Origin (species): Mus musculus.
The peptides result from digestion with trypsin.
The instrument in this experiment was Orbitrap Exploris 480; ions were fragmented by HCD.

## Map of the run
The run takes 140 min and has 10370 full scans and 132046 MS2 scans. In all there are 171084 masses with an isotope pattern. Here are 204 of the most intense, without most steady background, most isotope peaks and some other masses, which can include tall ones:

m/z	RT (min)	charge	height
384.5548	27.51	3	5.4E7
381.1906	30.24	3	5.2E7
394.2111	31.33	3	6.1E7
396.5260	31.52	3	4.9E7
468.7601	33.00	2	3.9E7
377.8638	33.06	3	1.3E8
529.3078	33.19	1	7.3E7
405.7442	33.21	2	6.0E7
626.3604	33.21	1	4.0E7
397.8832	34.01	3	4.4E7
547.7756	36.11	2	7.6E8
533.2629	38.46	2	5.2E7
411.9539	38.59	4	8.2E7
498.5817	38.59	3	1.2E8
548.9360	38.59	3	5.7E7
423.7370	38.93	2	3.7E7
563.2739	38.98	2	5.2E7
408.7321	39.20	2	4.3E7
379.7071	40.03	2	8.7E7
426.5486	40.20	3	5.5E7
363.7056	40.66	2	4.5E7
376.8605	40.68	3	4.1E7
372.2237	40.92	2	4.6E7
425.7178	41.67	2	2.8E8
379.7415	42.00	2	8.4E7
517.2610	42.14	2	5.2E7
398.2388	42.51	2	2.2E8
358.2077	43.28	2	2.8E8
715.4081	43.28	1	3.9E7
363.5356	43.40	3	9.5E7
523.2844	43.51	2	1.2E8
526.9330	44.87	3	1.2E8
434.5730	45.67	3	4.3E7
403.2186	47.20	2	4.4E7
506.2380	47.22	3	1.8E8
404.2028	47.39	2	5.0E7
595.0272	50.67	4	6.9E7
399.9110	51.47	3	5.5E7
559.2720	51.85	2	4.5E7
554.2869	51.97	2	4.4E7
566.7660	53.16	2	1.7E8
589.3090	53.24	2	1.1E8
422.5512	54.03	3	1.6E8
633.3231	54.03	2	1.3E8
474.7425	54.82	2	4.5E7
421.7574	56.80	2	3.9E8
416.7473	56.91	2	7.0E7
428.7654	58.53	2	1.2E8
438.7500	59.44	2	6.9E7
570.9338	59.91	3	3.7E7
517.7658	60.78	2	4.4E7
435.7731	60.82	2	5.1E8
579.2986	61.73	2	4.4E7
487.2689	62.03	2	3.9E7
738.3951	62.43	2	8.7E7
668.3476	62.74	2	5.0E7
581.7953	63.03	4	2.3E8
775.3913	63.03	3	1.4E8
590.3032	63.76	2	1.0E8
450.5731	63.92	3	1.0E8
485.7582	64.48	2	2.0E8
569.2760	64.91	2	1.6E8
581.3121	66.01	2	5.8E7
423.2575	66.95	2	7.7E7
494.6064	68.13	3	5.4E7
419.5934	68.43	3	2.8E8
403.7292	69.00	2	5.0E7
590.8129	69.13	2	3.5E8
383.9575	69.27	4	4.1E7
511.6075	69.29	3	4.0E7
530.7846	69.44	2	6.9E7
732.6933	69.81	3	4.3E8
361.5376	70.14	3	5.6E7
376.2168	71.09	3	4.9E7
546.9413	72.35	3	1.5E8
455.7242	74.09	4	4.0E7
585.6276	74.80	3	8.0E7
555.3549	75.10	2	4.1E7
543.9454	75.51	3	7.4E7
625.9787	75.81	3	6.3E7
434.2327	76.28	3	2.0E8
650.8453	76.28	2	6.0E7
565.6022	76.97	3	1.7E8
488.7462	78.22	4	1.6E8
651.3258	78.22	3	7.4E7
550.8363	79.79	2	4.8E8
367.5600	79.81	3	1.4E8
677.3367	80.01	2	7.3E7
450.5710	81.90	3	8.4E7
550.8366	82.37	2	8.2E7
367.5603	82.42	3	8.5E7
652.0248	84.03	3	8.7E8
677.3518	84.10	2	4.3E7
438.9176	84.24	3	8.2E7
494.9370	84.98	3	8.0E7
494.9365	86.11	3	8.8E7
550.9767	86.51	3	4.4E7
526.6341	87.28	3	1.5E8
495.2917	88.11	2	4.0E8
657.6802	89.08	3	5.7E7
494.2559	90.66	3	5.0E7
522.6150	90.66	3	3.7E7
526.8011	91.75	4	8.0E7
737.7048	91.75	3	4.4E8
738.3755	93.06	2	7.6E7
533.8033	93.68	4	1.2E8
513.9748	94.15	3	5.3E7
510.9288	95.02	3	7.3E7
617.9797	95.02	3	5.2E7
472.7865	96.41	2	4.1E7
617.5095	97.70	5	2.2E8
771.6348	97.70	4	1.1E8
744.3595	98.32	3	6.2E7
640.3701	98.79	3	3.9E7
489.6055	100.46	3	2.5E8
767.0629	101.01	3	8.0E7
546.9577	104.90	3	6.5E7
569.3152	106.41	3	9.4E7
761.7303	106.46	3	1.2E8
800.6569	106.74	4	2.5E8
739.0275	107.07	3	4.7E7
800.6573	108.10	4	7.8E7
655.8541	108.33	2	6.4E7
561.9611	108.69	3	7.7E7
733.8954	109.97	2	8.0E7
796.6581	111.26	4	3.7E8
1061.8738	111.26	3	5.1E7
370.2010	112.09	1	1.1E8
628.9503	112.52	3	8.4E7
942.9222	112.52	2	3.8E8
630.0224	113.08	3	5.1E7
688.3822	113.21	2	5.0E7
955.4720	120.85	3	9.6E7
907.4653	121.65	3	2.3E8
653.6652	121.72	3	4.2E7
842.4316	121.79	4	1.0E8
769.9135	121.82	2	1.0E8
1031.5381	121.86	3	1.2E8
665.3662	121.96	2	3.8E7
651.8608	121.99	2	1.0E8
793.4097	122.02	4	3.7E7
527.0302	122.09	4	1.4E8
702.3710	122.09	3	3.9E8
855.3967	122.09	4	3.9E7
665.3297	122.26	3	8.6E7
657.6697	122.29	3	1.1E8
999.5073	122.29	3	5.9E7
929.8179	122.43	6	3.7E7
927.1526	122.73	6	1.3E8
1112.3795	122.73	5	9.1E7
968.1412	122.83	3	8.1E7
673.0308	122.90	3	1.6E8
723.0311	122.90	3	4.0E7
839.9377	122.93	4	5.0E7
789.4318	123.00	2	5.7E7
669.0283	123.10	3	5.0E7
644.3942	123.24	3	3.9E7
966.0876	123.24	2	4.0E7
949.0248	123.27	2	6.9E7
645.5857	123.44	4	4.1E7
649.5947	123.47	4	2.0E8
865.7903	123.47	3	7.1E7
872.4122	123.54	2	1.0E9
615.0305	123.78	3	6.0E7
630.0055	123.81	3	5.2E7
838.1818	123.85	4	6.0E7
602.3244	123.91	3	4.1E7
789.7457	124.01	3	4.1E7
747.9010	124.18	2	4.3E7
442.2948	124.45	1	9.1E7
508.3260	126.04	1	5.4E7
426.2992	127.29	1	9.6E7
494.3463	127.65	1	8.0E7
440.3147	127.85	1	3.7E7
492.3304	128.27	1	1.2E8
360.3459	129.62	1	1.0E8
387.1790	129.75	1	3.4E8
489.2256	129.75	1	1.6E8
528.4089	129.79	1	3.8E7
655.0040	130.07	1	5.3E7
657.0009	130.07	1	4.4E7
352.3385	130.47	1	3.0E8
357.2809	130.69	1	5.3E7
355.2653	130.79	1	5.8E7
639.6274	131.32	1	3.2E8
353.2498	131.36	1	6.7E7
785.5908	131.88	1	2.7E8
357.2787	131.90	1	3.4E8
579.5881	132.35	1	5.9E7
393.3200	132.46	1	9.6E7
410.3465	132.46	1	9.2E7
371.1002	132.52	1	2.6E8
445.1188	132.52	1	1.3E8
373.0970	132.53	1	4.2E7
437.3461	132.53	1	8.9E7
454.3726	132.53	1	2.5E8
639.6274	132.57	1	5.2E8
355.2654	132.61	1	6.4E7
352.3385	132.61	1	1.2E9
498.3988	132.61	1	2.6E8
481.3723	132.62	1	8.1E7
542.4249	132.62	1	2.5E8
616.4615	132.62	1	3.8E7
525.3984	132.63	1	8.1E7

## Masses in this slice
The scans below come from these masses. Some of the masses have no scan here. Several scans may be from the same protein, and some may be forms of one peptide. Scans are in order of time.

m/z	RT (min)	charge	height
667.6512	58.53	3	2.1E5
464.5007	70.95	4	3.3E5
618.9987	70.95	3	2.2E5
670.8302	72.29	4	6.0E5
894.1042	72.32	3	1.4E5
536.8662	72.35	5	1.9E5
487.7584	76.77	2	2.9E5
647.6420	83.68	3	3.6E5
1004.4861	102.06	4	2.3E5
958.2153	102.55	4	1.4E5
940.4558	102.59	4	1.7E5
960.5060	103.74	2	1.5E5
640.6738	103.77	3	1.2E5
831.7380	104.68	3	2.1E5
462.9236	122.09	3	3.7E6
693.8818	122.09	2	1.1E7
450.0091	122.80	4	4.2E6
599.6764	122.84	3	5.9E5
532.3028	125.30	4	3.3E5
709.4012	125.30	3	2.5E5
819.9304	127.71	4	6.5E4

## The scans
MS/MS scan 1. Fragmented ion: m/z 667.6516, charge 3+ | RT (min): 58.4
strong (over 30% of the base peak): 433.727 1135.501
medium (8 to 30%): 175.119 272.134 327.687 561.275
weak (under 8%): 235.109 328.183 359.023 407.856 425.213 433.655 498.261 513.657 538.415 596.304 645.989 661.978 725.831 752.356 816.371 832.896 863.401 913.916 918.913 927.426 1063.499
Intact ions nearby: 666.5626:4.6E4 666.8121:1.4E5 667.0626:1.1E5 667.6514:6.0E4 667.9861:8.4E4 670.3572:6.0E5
Peptide call: FGDTLNESRDPDRPPER
How sure: very likely
Runners-up: none found
Peak annotations: 175.12 [y1] | 272.13 [RD internal] | 327.69 [y5 2+] | 425.21 [y7-NH3 2+] | 433.73 [y7 2+] | 498.26 [y4] | 661.98 [p-NH3 3+] | 725.83 [y12-NH3 2+] | 832.90 [y14-NH3 2+] | 913.92 [b16 2+] | 1135.50 [b10]

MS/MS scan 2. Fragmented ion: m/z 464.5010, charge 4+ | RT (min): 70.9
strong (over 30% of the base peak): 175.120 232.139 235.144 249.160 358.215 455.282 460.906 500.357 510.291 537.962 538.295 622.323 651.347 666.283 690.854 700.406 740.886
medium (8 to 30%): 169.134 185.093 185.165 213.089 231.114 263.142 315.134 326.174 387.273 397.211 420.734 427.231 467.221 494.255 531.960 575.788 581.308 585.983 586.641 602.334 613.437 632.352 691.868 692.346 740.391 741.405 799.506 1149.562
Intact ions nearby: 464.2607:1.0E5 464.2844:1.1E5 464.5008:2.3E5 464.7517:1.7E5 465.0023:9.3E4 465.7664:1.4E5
Peptide call: VYIVHGVQEDLRVDGR
How sure: near certain
Runners-up: none found
Peak annotations: 175.12 [y1] | 232.14 [y2] | 235.14 [a2] | 263.14 [b2] | 358.22 [y6 2+] | 460.91 [y12 3+] | 585.98 [y15 3+] | 602.33 [y5] | 622.32 [y11 2+] | 690.85 [y12 2+] | 740.39 [y13 2+]

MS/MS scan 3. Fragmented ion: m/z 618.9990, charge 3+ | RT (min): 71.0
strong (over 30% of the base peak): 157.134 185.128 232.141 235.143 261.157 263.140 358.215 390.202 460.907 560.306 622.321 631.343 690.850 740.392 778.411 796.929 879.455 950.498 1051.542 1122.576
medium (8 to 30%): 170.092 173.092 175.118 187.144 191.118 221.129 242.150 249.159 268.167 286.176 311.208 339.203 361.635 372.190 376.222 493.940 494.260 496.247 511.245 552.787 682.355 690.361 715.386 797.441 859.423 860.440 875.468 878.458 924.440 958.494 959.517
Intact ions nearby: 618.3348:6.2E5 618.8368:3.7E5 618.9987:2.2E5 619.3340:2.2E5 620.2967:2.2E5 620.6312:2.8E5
The same neutral mass as scan 2, in a different charge state and at about the same time. Recurring here: scan 2's b2, y1, y2, y6 2+, y11 2+, y12 2+ and y13 2+.
Peptide call: VYIVHGVQEDLRVDGR
How sure: near certain
Runners-up: none found
Peak annotations: 175.12 [y1] | 232.14 [y2] | 235.14 [a2] | 263.14 [b2] | 358.22 [y6 2+] | 376.22 [b3] | 622.32 [y11 2+] | 690.85 [y12 2+] | 740.39 [y13 2+] | 796.93 [y14 2+] | 878.46 [y15 2+] | 1122.58 [b10-H2O]
Probably co-isolated: LATATFAGIENK (2+), giving 185.13 [b2] | 261.16 [y2] | 286.18 [b3] | 560.31 [y5] | 631.34 [y6] | 778.41 [y7] | 879.46 [y8] | 950.50 [y9] | 1051.54 [y10]

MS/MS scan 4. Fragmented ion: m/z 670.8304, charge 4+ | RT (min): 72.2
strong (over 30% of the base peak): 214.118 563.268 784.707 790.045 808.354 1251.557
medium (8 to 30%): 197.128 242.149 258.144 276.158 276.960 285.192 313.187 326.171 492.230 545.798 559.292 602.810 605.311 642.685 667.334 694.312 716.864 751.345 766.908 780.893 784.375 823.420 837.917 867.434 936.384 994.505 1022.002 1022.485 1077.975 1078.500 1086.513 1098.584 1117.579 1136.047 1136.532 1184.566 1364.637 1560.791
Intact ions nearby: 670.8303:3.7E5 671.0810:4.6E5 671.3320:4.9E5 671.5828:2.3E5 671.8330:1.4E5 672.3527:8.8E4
Peptide call: AAAVPVEFKEHHLSEVQNMASEEK
How sure: near certain
Runners-up: none found
Peak annotations: 197.13 [VP internal] | 214.12 [b3] | 242.15 [AAV internal] | 258.14 [y2-H2O] | 276.16 [y2] | 285.19 [a4] | 313.19 [b4] | 326.17 [PVE internal] | 492.23 [y4] | 563.27 [y5] | 694.31 [y6] | 751.35 [y13 2+] | 790.05 [y20 3+] | 808.35 [y7] | 823.42 [b15 2+] | 1022.00 [y17 2+] | 1077.98 [y18-NH3 2+] | 1086.51 [y18 2+] | 1136.05 [y19 2+] | 1184.57 [y20 2+] | 1251.56 [y11] | 1364.64 [y12]

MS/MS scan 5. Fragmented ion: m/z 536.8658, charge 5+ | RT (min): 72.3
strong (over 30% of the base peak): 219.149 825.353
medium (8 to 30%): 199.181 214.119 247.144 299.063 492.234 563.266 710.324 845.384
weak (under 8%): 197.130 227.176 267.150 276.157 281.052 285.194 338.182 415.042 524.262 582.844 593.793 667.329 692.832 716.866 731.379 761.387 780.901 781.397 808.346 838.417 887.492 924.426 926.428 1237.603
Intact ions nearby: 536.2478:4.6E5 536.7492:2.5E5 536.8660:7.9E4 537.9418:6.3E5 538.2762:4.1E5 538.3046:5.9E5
Same neutral mass as scan 4, in a different charge state and at about the same time. Recurring here: that scan's b3, y2, y4, y5 and y7.
Peptide call: AAAVPVEFKEHHLSEVQNMASEEK
How sure: toss-up
Runners-up: none found
Peak annotations: 214.12 [b3] | 276.16 [y2] | 492.23 [y4] | 563.27 [y5] | 808.35 [y7]

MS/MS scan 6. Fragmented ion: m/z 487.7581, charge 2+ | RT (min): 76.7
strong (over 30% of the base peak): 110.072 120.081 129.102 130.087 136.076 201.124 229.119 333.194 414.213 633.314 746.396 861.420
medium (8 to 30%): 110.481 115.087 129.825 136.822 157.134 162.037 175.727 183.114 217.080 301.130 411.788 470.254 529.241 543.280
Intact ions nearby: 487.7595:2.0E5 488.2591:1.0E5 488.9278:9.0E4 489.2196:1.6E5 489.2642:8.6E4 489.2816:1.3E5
Peptide call: LDLYHWK
How sure: near certain
Runners-up: none found
Peak annotations: 110.07 [immonium H] | 129.10 [y1-H2O] | 130.09 [y1-NH3] | 136.08 [immonium Y] | 201.12 [a2] | 229.12 [b2] | 301.13 [YH internal] | 333.19 [y2] | 414.21 [LYH internal] | 470.25 [y3] | 529.24 [DLYH internal] | 633.31 [y4] | 746.40 [y5] | 861.42 [y6]

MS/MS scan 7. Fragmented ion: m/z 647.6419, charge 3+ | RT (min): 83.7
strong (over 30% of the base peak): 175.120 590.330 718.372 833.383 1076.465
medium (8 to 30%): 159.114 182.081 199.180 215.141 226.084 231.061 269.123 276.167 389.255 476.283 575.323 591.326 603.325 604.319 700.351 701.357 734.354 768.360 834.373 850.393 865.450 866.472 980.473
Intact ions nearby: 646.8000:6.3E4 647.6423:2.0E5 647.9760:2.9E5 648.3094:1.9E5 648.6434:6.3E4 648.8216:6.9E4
Peptide call: ERFGIDDQDFQNSLTR
How sure: near certain
Runners-up: none found
Peak annotations: 175.12 [y1] | 215.14 [LT internal] | 231.06 [DD internal] | 269.12 [b2-NH3] | 276.17 [y2] | 389.26 [y3] | 476.28 [y4] | 590.33 [y5] | 603.33 [b5] | 700.35 [b6-H2O] | 701.36 [y6-NH3] | 718.37 [y6] | 833.38 [b7] | 865.45 [y7] | 980.47 [y8] | 1076.47 [b9]

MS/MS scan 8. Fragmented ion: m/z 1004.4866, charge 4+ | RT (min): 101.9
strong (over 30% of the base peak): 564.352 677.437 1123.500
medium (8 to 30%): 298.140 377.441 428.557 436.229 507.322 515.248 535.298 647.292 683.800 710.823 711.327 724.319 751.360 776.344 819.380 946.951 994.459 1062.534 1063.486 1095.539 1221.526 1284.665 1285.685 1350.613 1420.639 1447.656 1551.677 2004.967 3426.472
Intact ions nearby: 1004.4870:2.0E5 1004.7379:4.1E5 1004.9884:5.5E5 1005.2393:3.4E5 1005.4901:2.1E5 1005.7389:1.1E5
Peptide call: AQVHVSEEGGEPEAMLQVLGPKPALPEGTEDTAKEDAAN
How sure: very likely
Runners-up: none found
Peak annotations: 298.14 [PEA internal] | 436.23 [b4] | 535.30 [b5] | 647.29 [y6] | 710.82 [b14 2+] | 711.33 [b14 2+ M+1] | 724.32 [y14 2+] | 776.34 [b15 2+] | 819.38 [y8] | 994.46 [b10] | 1062.53 [y21 2+] | 1123.50 [b11] | 1221.53 [y12] | 1284.67 [b25 2+] | 1420.64 [b14] | 1551.68 [b15] | 2004.97 [b19]

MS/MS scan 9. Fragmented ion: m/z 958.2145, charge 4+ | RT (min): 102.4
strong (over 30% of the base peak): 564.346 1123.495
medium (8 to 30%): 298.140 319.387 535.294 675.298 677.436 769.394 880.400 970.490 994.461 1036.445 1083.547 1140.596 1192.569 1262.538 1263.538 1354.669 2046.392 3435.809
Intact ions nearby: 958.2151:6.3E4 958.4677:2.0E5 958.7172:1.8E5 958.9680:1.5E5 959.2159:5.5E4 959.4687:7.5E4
Relative to scan 8, this peptide measures about 185.09 Da lighter. Recurring here: that scan's b5, b10 and b11. Moved by the same mass: scan 8's y12 to 1036.45 (y10 here).
Peptide call: AQVHVSEEGGEPEAMLQVLGPKPALPEGTEDTAKEDA
How sure: toss-up
Runners-up: none found
Peak annotations: 298.14 [PEA internal] | 535.29 [b5] | 675.30 [b13 2+] | 880.40 [b8] | 994.46 [b10] | 1036.45 [y10] | 1083.55 [y21 2+] | 1123.50 [b11] | 1262.54 [y12] | 1263.54 [y12 M+1]

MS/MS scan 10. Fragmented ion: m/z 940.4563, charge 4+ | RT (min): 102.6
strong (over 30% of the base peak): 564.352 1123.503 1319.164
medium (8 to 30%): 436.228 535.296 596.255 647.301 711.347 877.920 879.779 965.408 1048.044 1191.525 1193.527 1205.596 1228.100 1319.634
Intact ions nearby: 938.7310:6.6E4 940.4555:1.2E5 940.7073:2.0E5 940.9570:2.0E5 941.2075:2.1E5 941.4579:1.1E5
Against scan 8, this peptide measures about 256.12 Da lighter. The peaks in common include that scan's b4, b5 and b11. Moved by the same mass, divided by the ion's charge: that scan's y12 to 965.41 (y9 here), y14 2+ to 596.26 (y11 2+ here).
Peptide call: AQVHVSEEGGEPEAMLQVLGPKPALPEGTEDTAKED
How sure: very likely
Runners-up: none found
Peak annotations: 436.23 [b4] | 535.30 [b5] | 596.26 [y11 2+] | 877.92 [y17 2+] | 965.41 [y9] | 1048.04 [y20 2+] | 1123.50 [b11] | 1191.53 [y11] | 1205.60 [y23 2+] | 1228.10 [b24 2+]

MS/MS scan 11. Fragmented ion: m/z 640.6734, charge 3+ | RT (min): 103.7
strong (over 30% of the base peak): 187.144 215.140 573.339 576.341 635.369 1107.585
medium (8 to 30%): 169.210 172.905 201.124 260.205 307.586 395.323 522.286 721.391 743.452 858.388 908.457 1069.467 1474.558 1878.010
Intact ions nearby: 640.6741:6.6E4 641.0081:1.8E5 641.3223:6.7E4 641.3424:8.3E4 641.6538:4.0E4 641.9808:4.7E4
Peptide call: TLEELNLSYNGITTVPR
How sure: very likely
Runners-up: none found
Peak annotations: 187.14 [a2] | 215.14 [b2] | 573.34 [y5] | 743.45 [y7] | 1107.59 [y10]

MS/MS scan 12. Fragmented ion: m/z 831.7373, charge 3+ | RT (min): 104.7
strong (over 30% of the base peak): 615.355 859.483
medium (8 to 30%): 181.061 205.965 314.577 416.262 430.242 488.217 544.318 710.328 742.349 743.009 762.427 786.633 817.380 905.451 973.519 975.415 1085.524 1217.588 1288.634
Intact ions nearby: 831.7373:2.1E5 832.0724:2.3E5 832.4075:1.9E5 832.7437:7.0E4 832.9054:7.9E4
Peptide call: VSNGAGSM[Oxidation]SVSLVADENPFAQGALR
How sure: very likely
Runners-up: none found
Peak annotations: 416.26 [y4] | 430.24 [y8 2+] | 544.32 [y5] | 615.36 [y6] | 762.43 [y7] | 859.48 [y8] | 973.52 [y9] | 975.42 [b11-H2O] | 1085.52 [y10-NH3] | 1217.59 [y11] | 1288.63 [y12]

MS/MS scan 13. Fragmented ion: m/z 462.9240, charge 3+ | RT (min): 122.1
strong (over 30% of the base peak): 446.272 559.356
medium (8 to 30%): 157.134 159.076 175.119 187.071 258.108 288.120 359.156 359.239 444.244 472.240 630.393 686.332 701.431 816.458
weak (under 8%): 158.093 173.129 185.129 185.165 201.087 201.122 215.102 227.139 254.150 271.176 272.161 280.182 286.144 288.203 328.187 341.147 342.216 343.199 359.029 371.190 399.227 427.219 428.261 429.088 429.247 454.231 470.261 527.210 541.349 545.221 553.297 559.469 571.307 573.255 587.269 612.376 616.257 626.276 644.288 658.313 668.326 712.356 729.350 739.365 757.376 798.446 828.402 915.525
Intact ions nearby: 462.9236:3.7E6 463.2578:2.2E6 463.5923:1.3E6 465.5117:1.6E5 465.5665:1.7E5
Peptide call: TGEAIVDAALSALR
How sure: near certain
Runners-up: none found
Peak annotations: 157.13 [AI-CO internal] | 158.09 [y1-NH3] | 159.08 [b2] | 173.13 [LS-CO internal] | 175.12 [y1] | 185.13 [AI internal] | 187.07 [GE internal] | 201.09 [EA internal] | 201.12 [LS internal] | 215.10 [VD internal] | 254.15 [ALS-H2O internal] | 258.11 [GEA internal] | 271.18 [y2-NH3] | 272.16 [ALS internal] | 280.18 [y5 2+] | 288.12 [b3] | 288.20 [y2] | 328.19 [IVD internal] | 341.15 [b4-H2O] | 342.22 [y3-NH3] | 343.20 [AALS internal] | 359.16 [b4] | 359.24 [y3] | 371.19 [GEAI internal] | 428.26 [y4-H2O] | 429.25 [y4-NH3] | 444.24 [a5] | 446.27 [y4] | 454.23 [b5-H2O] | 472.24 [b5] | 541.35 [y5-H2O] | 553.30 [b6-H2O] | 559.36 [y5] | 571.31 [b6] | 612.38 [y6-H2O] | 630.39 [y6] | 668.33 [b7-H2O] | 686.33 [b7] | 701.43 [y7] | 739.37 [b8-H2O] | 757.38 [b8] | 798.45 [y8-H2O] | 816.46 [y8] | 828.40 [b9] | 915.53 [y9]

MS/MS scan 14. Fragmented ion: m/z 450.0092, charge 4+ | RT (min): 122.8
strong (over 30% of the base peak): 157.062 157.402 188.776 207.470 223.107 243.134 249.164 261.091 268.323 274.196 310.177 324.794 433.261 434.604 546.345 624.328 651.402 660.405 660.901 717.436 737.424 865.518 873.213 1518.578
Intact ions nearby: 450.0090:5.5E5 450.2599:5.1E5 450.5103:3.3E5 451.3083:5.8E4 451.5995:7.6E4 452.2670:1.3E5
Peptide call: NSYLEVLLKLADKYK
How sure: very likely
Runners-up: none found
Peak annotations: 310.18 [y2] | 433.26 [y7 2+] | 546.35 [y9 2+] | 624.33 [y5] | 651.40 [y11-H2O 2+] | 660.41 [y11 2+] | 660.90 [y11 2+ M+1] | 737.42 [y6] | 865.52 [y7]

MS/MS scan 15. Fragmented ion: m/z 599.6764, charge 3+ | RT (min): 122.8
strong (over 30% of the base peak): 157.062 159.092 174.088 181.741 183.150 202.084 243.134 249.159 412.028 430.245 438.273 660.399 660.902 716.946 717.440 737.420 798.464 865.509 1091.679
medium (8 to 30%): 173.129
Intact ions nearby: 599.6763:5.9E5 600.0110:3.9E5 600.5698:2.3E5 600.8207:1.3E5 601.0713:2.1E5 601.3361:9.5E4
The same neutral mass as scan 14, at another charge and at about the same time. Recurring here: that scan's y6, y7 and y11 2+.
Peptide call: NSYLEVLLKLADKYK
How sure: near certain
Runners-up: none found
Peak annotations: 174.09 [a2] | 202.08 [b2] | 243.13 [LE internal] | 438.27 [y3] | 660.40 [y11 2+] | 716.95 [y12 2+] | 737.42 [y6] | 798.46 [y13 2+] | 865.51 [y7] | 1091.68 [y9]

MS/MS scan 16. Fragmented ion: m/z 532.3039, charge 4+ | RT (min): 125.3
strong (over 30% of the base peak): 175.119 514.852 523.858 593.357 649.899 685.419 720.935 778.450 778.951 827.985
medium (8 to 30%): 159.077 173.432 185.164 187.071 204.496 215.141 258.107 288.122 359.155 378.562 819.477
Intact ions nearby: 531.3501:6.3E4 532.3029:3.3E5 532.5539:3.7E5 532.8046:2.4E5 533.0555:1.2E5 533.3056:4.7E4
Compared with scan 13, this peptide measures about 739.44 Da heavier. The peaks in common include that scan's b2, b3, b4 and y1. Moved by the same mass, divided by the ion's charge: that scan's y5 2+ to 649.90 (y11 2+ here).
Peptide call: TGEAIVDAALSALRQLVKDR
How sure: near certain
Runners-up: none found
Peak annotations: 159.08 [b2] | 175.12 [y1] | 187.07 [GE internal] | 258.11 [GEA internal] | 288.12 [b3] | 359.16 [b4] | 593.36 [y10 2+] | 649.90 [y11 2+] | 685.42 [y12 2+] | 720.94 [y13 2+] | 778.45 [y14 2+] | 778.95 [y14 2+ M+1] | 819.48 [y15-NH3 2+] | 827.99 [y15 2+]

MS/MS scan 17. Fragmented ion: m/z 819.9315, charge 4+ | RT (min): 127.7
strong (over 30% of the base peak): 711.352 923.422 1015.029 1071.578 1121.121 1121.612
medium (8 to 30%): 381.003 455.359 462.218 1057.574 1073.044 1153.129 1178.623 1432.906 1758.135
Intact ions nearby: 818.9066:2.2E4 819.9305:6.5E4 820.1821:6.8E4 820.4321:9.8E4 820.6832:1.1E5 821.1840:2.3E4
Peptide call: DGFLFRYILDYLRDLQLVLPDYFPER
How sure: toss-up
Runners-up: none found
Peak annotations: 462.22 [y7 2+] | 711.35 [y5] | 923.42 [y7] | 1015.03 [b16 2+] | 1071.58 [b17 2+] | 1121.12 [b18 2+]

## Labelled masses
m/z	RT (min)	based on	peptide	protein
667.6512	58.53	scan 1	FGDTLNESRDPDRPPER	Kctd12
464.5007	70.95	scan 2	VYIVHGVQEDLRVDGR	Exosc7
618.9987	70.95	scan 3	VYIVHGVQEDLRVDGR	Exosc7
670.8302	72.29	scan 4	AAAVPVEFKEHHLSEVQNMASEEK	Idh3b
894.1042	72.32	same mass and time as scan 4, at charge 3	AAAVPVEFKEHHLSEVQNMASEEK	Idh3b
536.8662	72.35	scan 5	AAAVPVEFKEHHLSEVQNMASEEK (uncertain)	Idh3b, if the peptide is right
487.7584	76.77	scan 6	LDLYHWK	Tlr9
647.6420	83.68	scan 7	ERFGIDDQDFQNSLTR	Pip4k2a
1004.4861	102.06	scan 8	AQVHVSEEGGEPEAMLQVLGPKPALPEGTEDTAKEDAAN	Gsn
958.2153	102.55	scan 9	AQVHVSEEGGEPEAMLQVLGPKPALPEGTEDTAKEDA (uncertain)	Gsn, if the peptide is right
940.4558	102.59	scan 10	AQVHVSEEGGEPEAMLQVLGPKPALPEGTEDTAKED	Gsn
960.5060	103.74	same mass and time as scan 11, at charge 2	TLEELNLSYNGITTVPR	Tlr9
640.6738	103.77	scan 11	TLEELNLSYNGITTVPR	Tlr9
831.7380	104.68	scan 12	VSNGAGSM[Oxidation]SVSLVADENPFAQGALR	Gsn
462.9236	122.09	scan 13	TGEAIVDAALSALR	Pdia6
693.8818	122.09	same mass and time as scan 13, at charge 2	TGEAIVDAALSALR	Pdia6
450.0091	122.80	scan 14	NSYLEVLLKLADKYK	Pdia6
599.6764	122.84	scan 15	NSYLEVLLKLADKYK	Pdia6
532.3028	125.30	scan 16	TGEAIVDAALSALRQLVKDR	Pdia6
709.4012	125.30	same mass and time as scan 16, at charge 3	TGEAIVDAALSALRQLVKDR	Pdia6
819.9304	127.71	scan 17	DGFLFRYILDYLRDLQLVLPDYFPER (uncertain)	a variant or close relative of Kctd12, if the peptide is right

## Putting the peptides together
- Scans 6 and 11: 2 peptides of Toll-like receptor 9 (Tlr9, Q9EQU3). These scans cover residues 124-140 and 534-540 of its 1032 residues.
- Scans 8, 10 and 12: 3 peptides of Gelsolin (Gsn, P13020). These scans cover residues 254-292 and 301-325 of its 780 residues. Scan 9 may belong here too.
- Scans 13, 14, 15 and 16: 3 peptides of Protein disulfide-isomerase A6 (Pdia6, Q922R8). These scans cover residues 119-138 and 314-328 of its 440 residues.